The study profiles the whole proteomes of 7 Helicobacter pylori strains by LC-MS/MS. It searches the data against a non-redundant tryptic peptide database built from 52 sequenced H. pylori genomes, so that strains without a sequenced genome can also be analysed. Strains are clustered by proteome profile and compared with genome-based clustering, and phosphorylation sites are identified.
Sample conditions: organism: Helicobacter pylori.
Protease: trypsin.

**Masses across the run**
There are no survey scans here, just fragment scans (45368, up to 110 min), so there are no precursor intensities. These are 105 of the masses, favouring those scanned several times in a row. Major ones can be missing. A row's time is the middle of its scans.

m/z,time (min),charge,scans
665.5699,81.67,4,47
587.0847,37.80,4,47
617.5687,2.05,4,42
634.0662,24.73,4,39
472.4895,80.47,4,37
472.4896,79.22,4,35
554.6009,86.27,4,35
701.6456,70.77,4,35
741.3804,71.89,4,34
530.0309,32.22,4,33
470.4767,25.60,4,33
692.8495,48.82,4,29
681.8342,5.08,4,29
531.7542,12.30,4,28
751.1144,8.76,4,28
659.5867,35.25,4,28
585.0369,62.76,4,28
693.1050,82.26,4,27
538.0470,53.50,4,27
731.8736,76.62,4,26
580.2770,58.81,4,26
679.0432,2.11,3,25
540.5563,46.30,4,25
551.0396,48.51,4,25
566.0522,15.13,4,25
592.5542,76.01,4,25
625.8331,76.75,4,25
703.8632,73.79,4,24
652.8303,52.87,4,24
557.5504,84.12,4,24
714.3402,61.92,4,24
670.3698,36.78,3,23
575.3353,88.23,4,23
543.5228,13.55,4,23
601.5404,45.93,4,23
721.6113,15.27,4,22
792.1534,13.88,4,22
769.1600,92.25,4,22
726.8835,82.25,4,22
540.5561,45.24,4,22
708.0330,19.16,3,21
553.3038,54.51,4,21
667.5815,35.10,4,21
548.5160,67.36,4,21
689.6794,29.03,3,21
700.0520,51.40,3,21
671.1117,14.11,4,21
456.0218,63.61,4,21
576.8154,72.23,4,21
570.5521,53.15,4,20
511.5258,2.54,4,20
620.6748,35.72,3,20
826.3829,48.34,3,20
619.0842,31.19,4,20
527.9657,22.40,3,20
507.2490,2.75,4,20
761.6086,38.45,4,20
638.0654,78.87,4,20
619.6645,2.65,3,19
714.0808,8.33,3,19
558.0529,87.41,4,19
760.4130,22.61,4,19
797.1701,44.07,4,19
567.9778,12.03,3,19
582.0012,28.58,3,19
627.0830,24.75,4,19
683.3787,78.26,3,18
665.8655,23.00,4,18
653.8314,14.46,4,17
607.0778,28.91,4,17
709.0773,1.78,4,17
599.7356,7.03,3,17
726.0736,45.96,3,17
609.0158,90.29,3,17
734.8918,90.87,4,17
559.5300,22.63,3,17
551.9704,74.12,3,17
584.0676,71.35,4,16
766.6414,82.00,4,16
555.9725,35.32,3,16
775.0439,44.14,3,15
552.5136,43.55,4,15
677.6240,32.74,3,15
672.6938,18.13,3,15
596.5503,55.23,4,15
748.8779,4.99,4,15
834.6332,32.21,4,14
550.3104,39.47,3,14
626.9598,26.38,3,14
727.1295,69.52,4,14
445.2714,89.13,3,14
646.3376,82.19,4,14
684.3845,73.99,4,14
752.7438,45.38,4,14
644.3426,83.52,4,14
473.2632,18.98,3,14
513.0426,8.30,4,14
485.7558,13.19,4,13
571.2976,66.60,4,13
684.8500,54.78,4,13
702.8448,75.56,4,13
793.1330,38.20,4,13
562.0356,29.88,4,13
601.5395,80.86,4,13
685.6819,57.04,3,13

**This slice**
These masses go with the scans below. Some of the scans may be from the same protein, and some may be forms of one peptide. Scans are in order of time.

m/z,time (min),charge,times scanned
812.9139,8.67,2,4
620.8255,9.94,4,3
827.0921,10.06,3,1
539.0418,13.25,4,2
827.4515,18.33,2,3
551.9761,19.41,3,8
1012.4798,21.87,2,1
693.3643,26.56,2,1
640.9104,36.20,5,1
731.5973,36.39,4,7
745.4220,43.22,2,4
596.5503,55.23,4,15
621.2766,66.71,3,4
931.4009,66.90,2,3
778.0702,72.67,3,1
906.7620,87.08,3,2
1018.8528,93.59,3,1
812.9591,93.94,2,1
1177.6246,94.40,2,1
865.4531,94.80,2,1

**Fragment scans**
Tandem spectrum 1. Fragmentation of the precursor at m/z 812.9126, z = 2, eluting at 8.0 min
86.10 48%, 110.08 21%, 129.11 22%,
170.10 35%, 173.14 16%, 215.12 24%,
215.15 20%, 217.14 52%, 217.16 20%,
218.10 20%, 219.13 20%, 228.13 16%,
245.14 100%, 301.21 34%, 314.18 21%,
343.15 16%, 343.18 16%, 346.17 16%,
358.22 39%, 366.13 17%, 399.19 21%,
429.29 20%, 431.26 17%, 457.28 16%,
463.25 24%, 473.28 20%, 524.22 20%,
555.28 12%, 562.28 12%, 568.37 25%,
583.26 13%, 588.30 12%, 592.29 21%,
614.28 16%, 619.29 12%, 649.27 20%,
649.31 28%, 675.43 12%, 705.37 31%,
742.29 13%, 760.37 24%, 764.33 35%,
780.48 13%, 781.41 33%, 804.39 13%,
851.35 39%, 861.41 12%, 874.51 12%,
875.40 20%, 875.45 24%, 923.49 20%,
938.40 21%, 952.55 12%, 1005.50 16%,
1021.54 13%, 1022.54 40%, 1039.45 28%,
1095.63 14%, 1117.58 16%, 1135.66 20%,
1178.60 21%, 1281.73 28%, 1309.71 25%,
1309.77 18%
Match: NMPFIVFALESQTK
Probability correct: 0.99
Identified fragments: 1022.54 (y9), 358.22 (y3-H2O), 705.37 (y6), 463.25 (y4), 592.29 (y5), 1135.66 (y10), 218.10 (a2), 923.49 (y8), 343.15 (b3), 1005.50 (y9-NH3), 804.39 (prec-NH3^2+)

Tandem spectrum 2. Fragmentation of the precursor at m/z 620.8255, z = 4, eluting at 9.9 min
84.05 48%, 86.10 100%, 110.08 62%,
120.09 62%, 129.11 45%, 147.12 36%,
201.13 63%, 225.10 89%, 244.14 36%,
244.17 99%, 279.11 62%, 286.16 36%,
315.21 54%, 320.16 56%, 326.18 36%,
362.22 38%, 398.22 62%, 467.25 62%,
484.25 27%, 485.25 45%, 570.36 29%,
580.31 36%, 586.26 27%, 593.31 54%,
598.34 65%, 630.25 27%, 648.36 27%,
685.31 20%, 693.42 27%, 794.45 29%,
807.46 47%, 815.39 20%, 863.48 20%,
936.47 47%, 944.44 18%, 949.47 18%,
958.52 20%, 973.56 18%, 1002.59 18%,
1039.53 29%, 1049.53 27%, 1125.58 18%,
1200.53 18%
Match: LFHSLLTSSATNSALETLFMAPK with an M+1 precursor
Probability correct: 0.60
Alternative assignments: LFHSLLTSSATSNALETLFMAPK with an M+1 precursor (confidence 0.20); LFHSLLTSSATN[+0.9840]SALETLFMAPK (confidence 0.10)
Identified fragments (best match): 244.17 (y2), 598.34 (b5), 398.22 (b3), 467.25 (b4-H2O), 315.21 (y3), 593.31 (y5), 936.47 (y8), 807.46 (y7), 485.25 (b4), 580.31 (b5-H2O), 794.45 (b7-H2O), 1039.53 (b10-H2O), 693.42 (b6-H2O), 1049.53 (y9)

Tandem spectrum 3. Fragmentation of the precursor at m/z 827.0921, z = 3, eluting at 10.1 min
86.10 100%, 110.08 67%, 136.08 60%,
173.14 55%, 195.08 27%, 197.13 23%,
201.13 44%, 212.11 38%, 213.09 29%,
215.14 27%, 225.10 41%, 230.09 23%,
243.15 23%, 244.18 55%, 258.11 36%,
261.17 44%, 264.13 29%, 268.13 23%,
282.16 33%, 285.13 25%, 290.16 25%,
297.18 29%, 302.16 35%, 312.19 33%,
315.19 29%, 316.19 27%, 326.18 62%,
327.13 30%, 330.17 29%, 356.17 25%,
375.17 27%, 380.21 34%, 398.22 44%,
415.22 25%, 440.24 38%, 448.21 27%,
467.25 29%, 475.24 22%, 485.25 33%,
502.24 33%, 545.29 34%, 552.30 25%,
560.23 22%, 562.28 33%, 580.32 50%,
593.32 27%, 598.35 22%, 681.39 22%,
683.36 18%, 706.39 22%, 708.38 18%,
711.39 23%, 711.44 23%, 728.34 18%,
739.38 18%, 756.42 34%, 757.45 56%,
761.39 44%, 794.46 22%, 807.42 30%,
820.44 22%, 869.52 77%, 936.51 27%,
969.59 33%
Match: LFHSLLTSSATSNALETLFMAPK
Probability correct: 0.85
Alternative assignments: LFHSLLTSSATNSALETLFMAPK (confidence 0.05)
Identified fragments (best match): 110.08 (imm(H)), 244.18 (y2), 580.32 (b5-H2O), 261.17 (b2), 398.22 (b3), 380.21 (b3-H2O), 485.25 (b4), 807.42 (y7), 467.25 (b4-H2O), 315.19 (y3), 593.32 (y5), 936.51 (y8), 552.30 (y10-NH3^2+), 415.22 (int. ALET), 243.15 (b2-H2O), 711.44 (b6), 598.35 (b5), 706.39 (y6), 794.46 (b7-H2O)

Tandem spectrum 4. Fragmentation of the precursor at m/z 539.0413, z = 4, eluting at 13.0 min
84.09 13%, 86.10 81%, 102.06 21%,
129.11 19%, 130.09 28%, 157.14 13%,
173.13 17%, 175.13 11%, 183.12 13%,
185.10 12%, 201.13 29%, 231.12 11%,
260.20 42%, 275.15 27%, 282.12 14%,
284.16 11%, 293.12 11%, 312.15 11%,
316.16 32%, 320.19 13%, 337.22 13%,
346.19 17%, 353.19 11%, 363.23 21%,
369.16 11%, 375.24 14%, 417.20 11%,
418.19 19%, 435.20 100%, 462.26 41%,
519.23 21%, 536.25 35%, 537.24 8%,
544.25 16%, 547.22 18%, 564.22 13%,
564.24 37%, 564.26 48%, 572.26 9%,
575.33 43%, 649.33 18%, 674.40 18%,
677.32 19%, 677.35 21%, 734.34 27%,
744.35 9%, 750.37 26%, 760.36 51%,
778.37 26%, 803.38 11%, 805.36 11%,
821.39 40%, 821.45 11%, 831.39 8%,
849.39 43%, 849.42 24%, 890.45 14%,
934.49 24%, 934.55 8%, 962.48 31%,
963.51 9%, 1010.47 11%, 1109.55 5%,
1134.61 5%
Match: RYDELTALLSSTEVISDIK
Probability correct: 0.99
Identified fragments: 435.20 (b3), 760.36 (b6-H2O), 575.33 (y5), 260.20 (y2), 462.26 (y4), 564.24 (b4), 536.25 (a4), 962.48 (b8), 750.37 (a6), 778.37 (b6), 849.42 (b7), 934.49 (a8), 677.32 (b5), 129.11 (a1), 674.40 (y6), 547.22 (b4-NH3), 649.33 (a5), 417.20 (b3-H2O), 831.39 (b7-H2O), 537.24 (a4 M+1)

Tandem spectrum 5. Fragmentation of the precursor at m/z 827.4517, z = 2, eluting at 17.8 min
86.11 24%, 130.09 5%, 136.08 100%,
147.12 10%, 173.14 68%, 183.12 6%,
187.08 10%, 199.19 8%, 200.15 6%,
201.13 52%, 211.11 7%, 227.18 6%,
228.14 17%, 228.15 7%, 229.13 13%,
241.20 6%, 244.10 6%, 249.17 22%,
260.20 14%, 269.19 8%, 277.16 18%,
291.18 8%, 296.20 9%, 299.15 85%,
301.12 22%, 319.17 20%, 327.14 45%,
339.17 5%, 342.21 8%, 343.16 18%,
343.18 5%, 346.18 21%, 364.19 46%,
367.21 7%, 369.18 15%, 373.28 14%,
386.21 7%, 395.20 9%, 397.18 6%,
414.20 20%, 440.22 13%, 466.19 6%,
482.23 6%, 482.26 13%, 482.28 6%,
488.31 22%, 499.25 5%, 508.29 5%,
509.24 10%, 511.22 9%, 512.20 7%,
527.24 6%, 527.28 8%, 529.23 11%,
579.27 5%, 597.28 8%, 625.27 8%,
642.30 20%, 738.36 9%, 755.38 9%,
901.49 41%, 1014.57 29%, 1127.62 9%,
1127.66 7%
Match: SIYYLLGENLDLLK
Probability correct: 0.99
Identified fragments: 201.13 (b2), 364.19 (b3), 901.49 (y8), 1014.57 (y9), 301.12 (int. GEN), 488.31 (y4), 346.18 (b3-H2O), 414.20 (int. LGEN), 343.16 (int. NLD), 373.28 (y3), 260.20 (y2), 440.22 (int. IYY), 509.24 (b4-H2O), 342.21 (int. LDL), 1127.66 (y10), 527.24 (b4), 499.25 (a4)

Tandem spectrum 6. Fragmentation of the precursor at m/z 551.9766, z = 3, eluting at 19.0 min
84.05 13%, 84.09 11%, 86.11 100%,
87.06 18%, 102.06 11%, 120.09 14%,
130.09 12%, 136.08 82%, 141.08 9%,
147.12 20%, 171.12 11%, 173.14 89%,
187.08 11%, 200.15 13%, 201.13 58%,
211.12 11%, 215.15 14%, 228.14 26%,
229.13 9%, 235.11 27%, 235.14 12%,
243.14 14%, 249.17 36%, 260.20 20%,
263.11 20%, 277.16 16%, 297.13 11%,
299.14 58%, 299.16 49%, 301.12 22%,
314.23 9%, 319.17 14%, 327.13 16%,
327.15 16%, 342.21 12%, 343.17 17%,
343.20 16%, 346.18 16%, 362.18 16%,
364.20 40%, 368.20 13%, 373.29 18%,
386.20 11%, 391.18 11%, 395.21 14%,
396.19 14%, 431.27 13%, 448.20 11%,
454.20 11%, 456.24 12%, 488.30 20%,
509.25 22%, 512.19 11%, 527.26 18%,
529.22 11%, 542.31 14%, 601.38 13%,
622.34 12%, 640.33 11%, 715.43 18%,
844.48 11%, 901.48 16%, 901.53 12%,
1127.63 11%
Same neutral mass as scan 5, in a different charge state. Shared peaks include that scan's b2, b3, y2, y4 and y8.
Match: SIYYLLGENLDLLK
Probability correct: 0.99
Identified fragments: 201.13 (b2), 364.20 (b3), 509.25 (b4-H2O), 260.20 (y2), 488.30 (y4), 527.26 (b4), 373.29 (y3), 715.43 (y6), 343.17 (int. NLD), 901.48 (y8), 346.18 (b3-H2O), 601.38 (y5), 342.21 (int. LDL), 622.34 (b5-H2O), 844.48 (y7), 1127.63 (y10), 640.33 (b5)

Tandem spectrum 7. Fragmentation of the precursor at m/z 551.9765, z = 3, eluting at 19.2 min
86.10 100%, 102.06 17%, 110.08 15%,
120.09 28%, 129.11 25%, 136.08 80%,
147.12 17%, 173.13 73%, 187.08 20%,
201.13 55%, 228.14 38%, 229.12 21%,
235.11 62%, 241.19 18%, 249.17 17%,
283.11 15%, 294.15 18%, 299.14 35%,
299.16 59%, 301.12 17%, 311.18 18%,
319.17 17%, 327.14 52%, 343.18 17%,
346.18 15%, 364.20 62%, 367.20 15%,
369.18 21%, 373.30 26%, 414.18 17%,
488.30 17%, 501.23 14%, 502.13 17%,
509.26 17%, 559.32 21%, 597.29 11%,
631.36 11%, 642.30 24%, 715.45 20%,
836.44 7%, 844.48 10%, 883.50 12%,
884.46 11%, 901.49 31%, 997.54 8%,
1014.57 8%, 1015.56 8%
The same precursor as scan 6 and at about the same time. Recurring here: scan 6's b3, y3, y4, y7 and y8.
Match: SIYYLLGENLDLLK
Probability correct: 0.99
Identified fragments: 173.13 (a2), 364.20 (b3), 901.49 (y8), 373.30 (y3), 715.45 (y6), 488.30 (y4), 301.12 (int. GEN), 346.18 (b3-H2O), 283.11 (int. GEN-H2O), 883.50 (y8-H2O), 884.46 (y8-NH3), 844.48 (y7), 997.54 (y9-NH3), 1014.57 (y9), 1015.56 (y9 M+1)

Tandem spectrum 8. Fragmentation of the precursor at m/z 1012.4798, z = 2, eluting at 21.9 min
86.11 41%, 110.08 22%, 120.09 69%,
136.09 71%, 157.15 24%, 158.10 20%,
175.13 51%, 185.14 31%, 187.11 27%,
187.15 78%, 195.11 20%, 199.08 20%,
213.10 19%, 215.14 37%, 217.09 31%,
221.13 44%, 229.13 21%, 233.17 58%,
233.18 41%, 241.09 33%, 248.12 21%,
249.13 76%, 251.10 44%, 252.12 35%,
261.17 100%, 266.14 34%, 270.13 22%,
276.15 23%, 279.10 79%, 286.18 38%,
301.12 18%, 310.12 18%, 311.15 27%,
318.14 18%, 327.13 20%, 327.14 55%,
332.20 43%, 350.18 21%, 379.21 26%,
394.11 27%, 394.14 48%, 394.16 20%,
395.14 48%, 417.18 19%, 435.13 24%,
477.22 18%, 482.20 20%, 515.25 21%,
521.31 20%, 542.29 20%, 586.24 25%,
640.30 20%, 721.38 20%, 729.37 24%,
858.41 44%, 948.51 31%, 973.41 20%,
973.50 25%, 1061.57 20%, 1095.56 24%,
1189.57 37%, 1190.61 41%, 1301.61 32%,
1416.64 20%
Match: FLAIYDTNLDEFYMIR
Probability correct: 0.90
Identified fragments: 233.17 (a2), 858.41 (y6), 332.20 (b3), 1301.61 (y10), 729.37 (y5), 158.10 (y1-NH3), 973.41 (y7), 1416.64 (y11)

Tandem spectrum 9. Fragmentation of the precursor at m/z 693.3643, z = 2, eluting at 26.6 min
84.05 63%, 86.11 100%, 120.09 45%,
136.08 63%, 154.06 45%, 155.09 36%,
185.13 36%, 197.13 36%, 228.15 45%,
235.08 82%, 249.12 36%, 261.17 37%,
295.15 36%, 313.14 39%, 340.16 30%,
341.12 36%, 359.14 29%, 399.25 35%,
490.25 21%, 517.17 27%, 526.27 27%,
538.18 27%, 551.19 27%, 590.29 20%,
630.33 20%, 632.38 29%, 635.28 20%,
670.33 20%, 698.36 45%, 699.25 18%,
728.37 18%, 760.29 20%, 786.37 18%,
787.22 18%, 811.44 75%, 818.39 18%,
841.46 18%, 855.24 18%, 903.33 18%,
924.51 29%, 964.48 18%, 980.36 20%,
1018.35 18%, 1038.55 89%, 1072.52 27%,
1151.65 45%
Match: SM[+15.9949]INILATFFGR
Probability correct: 0.99
Identified fragments: 1038.55 (y9), 235.08 (b2), 811.44 (y7), 1151.65 (y10), 698.36 (y6), 924.51 (y8), 526.27 (y4), 670.33 (b6-H2O)

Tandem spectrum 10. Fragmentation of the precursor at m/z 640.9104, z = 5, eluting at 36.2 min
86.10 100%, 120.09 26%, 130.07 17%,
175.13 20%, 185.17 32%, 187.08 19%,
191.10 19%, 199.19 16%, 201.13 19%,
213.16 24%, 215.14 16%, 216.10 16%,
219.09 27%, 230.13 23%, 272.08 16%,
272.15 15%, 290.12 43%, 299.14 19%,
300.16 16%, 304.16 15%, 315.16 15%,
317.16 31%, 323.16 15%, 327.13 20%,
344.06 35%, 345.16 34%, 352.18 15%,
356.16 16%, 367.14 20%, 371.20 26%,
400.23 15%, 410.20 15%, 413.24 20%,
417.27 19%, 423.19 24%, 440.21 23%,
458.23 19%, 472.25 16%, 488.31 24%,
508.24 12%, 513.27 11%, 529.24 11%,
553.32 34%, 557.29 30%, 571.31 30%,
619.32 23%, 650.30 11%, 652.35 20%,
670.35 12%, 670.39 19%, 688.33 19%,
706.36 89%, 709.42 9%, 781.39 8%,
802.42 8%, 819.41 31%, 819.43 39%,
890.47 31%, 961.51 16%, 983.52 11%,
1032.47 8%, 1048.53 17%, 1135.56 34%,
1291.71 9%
Match: not identified

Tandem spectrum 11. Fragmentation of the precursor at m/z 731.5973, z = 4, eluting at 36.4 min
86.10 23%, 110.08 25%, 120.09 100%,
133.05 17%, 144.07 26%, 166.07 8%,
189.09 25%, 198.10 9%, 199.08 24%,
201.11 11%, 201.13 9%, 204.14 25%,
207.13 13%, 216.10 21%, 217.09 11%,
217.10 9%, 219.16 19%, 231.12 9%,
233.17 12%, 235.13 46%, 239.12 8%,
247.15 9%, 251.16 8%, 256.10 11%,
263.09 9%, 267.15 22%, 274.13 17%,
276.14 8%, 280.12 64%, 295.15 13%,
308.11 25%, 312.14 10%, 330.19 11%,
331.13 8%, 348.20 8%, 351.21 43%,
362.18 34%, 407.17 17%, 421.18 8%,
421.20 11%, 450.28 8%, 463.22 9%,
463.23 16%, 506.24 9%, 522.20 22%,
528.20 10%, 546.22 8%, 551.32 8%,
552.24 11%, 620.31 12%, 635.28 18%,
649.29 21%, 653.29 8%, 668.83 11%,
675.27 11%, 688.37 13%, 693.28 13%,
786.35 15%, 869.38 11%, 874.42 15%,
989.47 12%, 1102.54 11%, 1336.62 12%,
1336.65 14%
Match: DTGGSQFFLC[+57.0215]FVDLPHLDGEHTVFGK
Probability correct: 0.99
Identified fragments: 351.21 (y3), 362.18 (int. FVD), 204.14 (y2), 189.09 (a2), 199.08 (b2-H2O), 522.20 (int. C[+57.0215]FVD), 267.15 (y5-H2O^2+), 649.29 (int. PHLDGE), 407.17 (int. C[+57.0215]FV), 463.23 (int. DLPH), 874.42 (y8), 1336.65 (y12), 693.28 (b7), 688.37 (y6), 989.47 (y9), 620.31 (y11^2+), 668.83 (y12^2+), 1102.54 (y10), 217.09 (b2), 256.10 (b3-H2O), 675.27 (b7-H2O), 528.20 (b6-H2O), 331.13 (b4), 421.18 (int. FLC[+57.0215]), 348.20 (int. LPH), 551.32 (y5), 450.28 (y4), 546.22 (b6)

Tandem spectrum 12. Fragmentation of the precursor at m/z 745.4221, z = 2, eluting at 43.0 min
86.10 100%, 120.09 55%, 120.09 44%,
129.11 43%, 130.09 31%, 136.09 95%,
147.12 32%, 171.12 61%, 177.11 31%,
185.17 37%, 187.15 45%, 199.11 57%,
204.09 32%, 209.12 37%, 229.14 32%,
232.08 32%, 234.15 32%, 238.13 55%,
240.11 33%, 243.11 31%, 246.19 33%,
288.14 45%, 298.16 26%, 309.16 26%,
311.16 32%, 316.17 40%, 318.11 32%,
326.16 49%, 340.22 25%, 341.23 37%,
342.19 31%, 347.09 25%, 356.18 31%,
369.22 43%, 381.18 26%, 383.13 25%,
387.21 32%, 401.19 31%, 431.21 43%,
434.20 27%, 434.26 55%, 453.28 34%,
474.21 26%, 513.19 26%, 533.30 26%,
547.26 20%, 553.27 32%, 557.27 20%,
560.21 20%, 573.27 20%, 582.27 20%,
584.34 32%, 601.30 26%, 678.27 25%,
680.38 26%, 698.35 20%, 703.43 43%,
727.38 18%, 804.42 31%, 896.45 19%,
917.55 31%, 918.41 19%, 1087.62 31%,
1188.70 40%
Match: GFPTGLLTGLVGMVK
Probability correct: 0.90
Identified fragments: 434.26 (y4), 703.43 (y7), 1188.70 (y12), 246.19 (y2), 130.09 (y1-NH3), 917.55 (y9), 177.11 (a2), 1087.62 (y11), 533.30 (y5)

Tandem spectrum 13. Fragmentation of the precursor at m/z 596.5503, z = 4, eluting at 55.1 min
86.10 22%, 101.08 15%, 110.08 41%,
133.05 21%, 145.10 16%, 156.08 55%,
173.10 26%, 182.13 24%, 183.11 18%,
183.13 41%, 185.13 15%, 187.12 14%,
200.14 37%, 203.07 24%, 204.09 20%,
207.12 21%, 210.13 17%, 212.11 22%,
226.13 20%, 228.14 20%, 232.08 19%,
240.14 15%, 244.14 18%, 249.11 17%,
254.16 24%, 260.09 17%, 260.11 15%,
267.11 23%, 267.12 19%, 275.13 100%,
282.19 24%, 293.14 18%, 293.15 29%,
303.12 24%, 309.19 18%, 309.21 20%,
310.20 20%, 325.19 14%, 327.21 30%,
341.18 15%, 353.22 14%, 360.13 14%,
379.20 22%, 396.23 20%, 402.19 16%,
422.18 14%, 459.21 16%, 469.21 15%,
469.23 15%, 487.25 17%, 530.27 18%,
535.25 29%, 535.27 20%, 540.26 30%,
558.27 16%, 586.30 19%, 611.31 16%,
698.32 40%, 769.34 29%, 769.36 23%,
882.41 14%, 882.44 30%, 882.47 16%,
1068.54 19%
Match: [+57.0215]-YRVFDFTGVNDYVKGNYLR
Probability correct: 0.20
Alternative assignments: YRVFDFTGVNDYVK[+57.0215]GNYLR (confidence 0.05); NPQPNLFSILDNGDIATNNPTK (confidence 0.05)
Identified fragments (best match): 226.13 (y3^2+)

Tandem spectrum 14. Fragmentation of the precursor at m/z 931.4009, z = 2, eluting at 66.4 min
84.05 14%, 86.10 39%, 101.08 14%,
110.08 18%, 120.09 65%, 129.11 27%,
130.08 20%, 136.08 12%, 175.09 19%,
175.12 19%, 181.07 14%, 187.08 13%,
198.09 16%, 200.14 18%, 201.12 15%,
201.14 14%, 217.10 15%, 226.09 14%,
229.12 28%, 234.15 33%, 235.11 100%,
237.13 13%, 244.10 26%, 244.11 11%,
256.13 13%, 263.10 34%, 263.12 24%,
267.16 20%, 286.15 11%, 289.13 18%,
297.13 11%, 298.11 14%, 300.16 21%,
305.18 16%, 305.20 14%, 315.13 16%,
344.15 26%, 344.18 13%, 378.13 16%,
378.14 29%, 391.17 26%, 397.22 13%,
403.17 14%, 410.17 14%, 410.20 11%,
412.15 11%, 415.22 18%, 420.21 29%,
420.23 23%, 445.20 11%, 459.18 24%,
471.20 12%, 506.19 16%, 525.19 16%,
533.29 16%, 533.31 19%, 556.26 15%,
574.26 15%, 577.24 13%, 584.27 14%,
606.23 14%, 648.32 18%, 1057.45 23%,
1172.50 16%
Match: DFQDALDFFDDLDASK
Probability correct: 0.99
Identified fragments: 235.11 (a2), 263.10 (b2), 234.15 (y2), 420.21 (y4), 344.15 (int. DDL), 391.17 (b3), 459.18 (int. DDLD), 1057.45 (y9), 300.16 (int. DAL), 648.32 (y6), 378.13 (int. FDD), 533.29 (y5), 1172.50 (y10), 525.19 (int. DFFD), 305.18 (y3), 315.13 (int. QDA), 506.19 (b4), 410.17 (int. DFF), 403.17 (y4-NH3), 577.24 (b5)

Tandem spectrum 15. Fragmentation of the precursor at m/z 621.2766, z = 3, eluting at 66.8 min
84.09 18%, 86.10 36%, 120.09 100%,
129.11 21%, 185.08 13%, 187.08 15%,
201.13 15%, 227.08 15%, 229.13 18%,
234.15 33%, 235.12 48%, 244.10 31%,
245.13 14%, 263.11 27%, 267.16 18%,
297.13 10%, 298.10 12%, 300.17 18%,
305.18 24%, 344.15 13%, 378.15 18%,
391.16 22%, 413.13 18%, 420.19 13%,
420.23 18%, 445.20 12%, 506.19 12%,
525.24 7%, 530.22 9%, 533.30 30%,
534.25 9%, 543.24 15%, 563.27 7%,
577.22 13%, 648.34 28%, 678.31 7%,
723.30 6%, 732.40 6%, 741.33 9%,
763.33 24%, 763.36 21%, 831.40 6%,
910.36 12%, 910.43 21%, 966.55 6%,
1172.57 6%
The same neutral mass as scan 14, in a different charge state and at about the same time. The peaks in common include scan 14's b3, b4, y2, y3 and y5.
Match: DFQDALDFFDDLDASK
Probability correct: 0.99
Identified fragments: 235.12 (a2), 234.15 (y2), 533.30 (y5), 648.34 (y6), 263.11 (b2), 305.18 (y3), 391.16 (b3), 910.43 (y8), 763.36 (y7), 420.23 (y4), 267.16 (y5^2+), 300.17 (int. DAL), 577.22 (b5), 344.15 (int. DDL), 506.19 (b4), 1172.57 (y10)

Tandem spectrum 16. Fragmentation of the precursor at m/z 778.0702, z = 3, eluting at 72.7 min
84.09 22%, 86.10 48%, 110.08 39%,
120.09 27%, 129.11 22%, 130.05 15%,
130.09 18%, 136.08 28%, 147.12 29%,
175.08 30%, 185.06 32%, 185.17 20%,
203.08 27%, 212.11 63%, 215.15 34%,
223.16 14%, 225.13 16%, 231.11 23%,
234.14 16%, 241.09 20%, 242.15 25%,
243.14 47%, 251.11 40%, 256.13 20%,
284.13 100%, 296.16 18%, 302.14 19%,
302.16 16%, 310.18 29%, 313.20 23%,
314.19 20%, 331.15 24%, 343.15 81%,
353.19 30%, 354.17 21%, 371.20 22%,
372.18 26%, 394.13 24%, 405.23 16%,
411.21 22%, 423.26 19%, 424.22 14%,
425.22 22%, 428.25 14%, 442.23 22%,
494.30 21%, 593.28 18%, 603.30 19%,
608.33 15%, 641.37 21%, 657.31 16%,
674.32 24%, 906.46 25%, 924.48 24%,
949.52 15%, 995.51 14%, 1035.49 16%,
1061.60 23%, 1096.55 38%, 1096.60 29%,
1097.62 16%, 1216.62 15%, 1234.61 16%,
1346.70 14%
Match: DSVLEELQALHPNMLFALYK with an M+1 precursor
Probability correct: 0.80
Identified fragments: 284.13 (b3-H2O), 343.15 (int. PNM), 185.06 (b2-H2O), 175.08 (a2), 310.18 (y2), 147.12 (y1), 1096.60 (y9), 203.08 (b2), 372.18 (int. LEE), 371.20 (int. ELQ), 442.23 (int. ELQA), 494.30 (y4), 641.37 (y5), 354.17 (int. LEE-H2O), 302.14 (b3), 423.26 (y3), 603.30 (int. PNMLF), 130.09 (y1-NH3), 1097.62 (y9 M+1), 1216.62 (y10-NH3), 1346.70 (y11)

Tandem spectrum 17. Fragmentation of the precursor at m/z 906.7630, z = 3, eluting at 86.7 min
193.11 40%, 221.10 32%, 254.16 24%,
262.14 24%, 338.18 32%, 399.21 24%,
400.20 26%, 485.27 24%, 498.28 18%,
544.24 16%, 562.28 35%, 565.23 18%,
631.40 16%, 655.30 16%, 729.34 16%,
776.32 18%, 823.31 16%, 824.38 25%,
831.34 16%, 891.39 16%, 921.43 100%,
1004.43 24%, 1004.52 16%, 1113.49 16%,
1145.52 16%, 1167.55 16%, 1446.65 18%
Match: GYDVLLLSDEIDAFVM[+15.9949]PGVNEYDK
Probability correct: 0.60
Identified fragments: 921.43 (y8), 221.10 (b2), 824.38 (y7), 262.14 (y2), 1167.55 (y10)

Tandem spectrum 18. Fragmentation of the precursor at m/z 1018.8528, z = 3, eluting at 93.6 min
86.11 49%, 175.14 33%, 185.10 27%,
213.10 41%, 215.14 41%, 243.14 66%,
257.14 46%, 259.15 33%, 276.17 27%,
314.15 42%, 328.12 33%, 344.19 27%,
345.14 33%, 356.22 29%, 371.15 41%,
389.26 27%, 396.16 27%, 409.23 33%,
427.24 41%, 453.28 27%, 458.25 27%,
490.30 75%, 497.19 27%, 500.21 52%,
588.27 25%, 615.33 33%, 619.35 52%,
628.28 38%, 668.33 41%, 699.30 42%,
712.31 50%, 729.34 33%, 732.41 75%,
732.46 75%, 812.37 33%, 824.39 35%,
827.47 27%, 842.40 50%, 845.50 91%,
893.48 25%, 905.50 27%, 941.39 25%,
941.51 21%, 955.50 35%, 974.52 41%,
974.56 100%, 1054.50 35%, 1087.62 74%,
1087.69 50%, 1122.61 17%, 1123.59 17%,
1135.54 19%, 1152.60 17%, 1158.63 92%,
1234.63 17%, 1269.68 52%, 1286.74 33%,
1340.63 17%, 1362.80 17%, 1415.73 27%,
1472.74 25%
Match: LGVDTENLLVSQPDTGEQALEILETITR
Probability correct: 0.99
Identified fragments: 974.56 (y8), 1158.63 (y10), 845.50 (y7), 490.30 (y4), 732.41 (y6), 1087.62 (y9), 619.35 (y5), 1269.68 (b12), 712.31 (b7-NH3), 842.40 (b8), 215.14 (int. TI), 371.15 (int. PDTG), 824.39 (b8-H2O), 955.50 (b9), 729.34 (b7), 1286.74 (y11), 259.15 (y2-NH3), 345.14 (int. TEN), 356.22 (int. LEI), 344.19 (int. LET), 276.17 (y2), 389.26 (y3), 827.47 (y7-H2O), 1415.73 (y12), 1472.74 (y13), 893.48 (y16^2+), 1123.59 (b11-H2O)

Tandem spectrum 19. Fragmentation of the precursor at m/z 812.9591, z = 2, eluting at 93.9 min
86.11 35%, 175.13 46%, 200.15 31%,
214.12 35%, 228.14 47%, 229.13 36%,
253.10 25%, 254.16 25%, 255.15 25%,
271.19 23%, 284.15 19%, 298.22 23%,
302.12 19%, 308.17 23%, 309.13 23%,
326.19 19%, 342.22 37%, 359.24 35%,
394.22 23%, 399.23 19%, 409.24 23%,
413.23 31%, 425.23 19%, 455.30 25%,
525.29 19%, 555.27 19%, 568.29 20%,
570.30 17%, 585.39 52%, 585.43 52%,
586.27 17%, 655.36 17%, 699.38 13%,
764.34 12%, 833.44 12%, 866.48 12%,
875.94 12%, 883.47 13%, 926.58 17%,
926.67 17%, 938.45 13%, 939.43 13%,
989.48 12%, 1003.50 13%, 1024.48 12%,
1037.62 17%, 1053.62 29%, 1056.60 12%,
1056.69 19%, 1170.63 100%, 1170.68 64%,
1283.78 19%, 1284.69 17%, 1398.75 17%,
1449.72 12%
Match: GAVNIDEILDLLAIR
Probability correct: 0.99
Identified fragments: 1170.68 (y10), 585.39 (y5), 228.14 (b3), 342.22 (y3-NH3), 359.24 (y3), 200.15 (a3), 455.30 (y4-NH3), 271.19 (y2-NH3), 1283.78 (y11), 570.30 (b6), 926.58 (y8), 1037.62 (y9-H2O)

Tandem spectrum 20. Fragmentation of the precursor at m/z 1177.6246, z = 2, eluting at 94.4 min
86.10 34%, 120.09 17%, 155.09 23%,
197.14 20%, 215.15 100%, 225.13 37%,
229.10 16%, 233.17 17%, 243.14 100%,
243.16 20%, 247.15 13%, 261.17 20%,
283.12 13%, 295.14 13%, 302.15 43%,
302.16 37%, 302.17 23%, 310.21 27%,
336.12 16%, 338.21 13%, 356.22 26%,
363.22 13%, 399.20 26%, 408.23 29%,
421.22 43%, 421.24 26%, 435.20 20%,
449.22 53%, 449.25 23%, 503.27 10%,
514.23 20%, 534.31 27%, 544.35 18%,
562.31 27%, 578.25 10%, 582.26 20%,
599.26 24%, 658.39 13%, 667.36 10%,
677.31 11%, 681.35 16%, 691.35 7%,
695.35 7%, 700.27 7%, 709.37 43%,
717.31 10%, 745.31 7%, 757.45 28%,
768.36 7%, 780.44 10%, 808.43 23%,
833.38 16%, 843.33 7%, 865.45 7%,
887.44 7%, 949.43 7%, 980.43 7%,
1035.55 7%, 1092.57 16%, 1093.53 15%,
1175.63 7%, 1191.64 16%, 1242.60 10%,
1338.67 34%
Match: ELIVPGFFIFVGYDVNNAVLK
Probability correct: 0.90
Identified fragments: 243.14 (b2), 215.15 (a2), 449.22 (int. PGFF), 302.15 (int. PGF), 709.37 (int. PGFFIF), 225.13 (b2-H2O), 1338.67 (y12), 408.23 (int. FFI), 757.45 (y7), 534.31 (b5-H2O), 562.31 (int. PGFFI), 310.21 (int. IVP), 356.22 (b3), 399.20 (int. VNNA), 544.35 (y5), 1191.64 (y11), 336.12 (int. GYD), 1092.57 (y10), 338.21 (b3-H2O), 658.39 (y6), 1035.55 (y9)

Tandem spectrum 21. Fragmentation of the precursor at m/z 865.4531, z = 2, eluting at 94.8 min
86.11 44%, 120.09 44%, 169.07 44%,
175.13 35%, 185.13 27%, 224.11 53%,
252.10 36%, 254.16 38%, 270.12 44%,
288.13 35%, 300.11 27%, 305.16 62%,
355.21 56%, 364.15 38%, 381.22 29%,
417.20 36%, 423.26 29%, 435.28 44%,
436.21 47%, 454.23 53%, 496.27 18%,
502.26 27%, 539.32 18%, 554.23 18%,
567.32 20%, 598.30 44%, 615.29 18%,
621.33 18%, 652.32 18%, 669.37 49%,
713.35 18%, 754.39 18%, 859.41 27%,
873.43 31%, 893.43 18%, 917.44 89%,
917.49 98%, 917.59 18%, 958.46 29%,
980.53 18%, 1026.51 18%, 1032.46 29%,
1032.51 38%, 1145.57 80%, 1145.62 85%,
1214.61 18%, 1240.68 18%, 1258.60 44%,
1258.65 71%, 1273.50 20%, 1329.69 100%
Match: EGTLALIDTFAYLFR
Probability correct: 0.99
Identified fragments: 1329.69 (y11), 917.49 (y7), 1145.62 (y9), 1258.65 (y10), 305.16 (y2-NH3), 454.23 (b5-H2O), 669.37 (y5), 435.28 (y3), 169.07 (b2-H2O), 270.12 (b3-H2O), 364.15 (int. DTF), 1032.51 (y8), 288.13 (b3), 567.32 (b6-H2O), 621.33 (y10-NH3^2+), 652.32 (y5-NH3), 1240.68 (y10-H2O)

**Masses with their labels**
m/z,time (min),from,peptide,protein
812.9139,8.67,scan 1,NMPFIVFALESQTK,polA
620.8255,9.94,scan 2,LFHSLLTSSATNSALETLFMAPK with an M+1 precursor (uncertain),"ppk, if the peptide is right"
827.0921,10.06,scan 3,LFHSLLTSSATSNALETLFMAPK,-
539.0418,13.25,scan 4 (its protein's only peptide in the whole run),RYDELTALLSSTEVISDIK,a variant or close relative of prfA (rests on one peptide)
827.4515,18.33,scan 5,SIYYLLGENLDLLK,htpG
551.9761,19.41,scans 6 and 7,SIYYLLGENLDLLK,htpG
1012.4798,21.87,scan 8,FLAIYDTNLDEFYMIR,ppk
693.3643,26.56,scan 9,SM[+15.9949]INILATFFGR,Penta-phosphate guanosine-3'-pyrophosphohydrolase (A0A4Y4WU36)
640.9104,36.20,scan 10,unknown,-
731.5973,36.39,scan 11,DTGGSQFFLC[+57.0215]FVDLPHLDGEHTVFGK,Peptidyl-prolyl cis-trans isomerase (A0A221J901)
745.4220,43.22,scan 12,GFPTGLLTGLVGMVK,polA
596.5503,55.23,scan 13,[+57.0215]-YRVFDFTGVNDYVKGNYLR (only a guess),"polA, if the peptide is right"
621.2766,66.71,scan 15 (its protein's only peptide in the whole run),DFQDALDFFDDLDASK,DUF262 domain-containing protein (A0AAE5P0Q0) (rests on one peptide)
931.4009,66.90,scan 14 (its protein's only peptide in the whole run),DFQDALDFFDDLDASK,DUF262 domain-containing protein (A0AAE5P0Q0) (rests on one peptide)
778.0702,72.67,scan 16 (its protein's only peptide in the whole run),DSVLEELQALHPNMLFALYK with an M+1 precursor (uncertain),"Restriction endonuclease (A0AB36KDR6), if the peptide is right (rests on one peptide)"
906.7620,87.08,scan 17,GYDVLLLSDEIDAFVM[+15.9949]PGVNEYDK (uncertain),"htpG, if the peptide is right"
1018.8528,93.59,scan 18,LGVDTENLLVSQPDTGEQALEILETITR,recA
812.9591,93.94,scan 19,GAVNIDEILDLLAIR,Penta-phosphate guanosine-3'-pyrophosphohydrolase (A0A4Y4WU36)
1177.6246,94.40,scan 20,ELIVPGFFIFVGYDVNNAVLK,a variant or close relative of trxB
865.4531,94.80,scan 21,EGTLALIDTFAYLFR,polA

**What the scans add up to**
- Scans 1, 12 and 21: 3 peptides of DNA polymerase I (polA, Q9ZJE9). These scans cover residues 8-22, 38-52 and 60-73 of its 897 residues. Scan 13 may belong here too.
- Scans 9 and 19: 2 peptides of Penta-phosphate guanosine-3'-pyrophosphohydrolase (B0X69_05920, A0A4Y4WU36). These scans cover residues 281-295 and 517-528 of its 777 residues.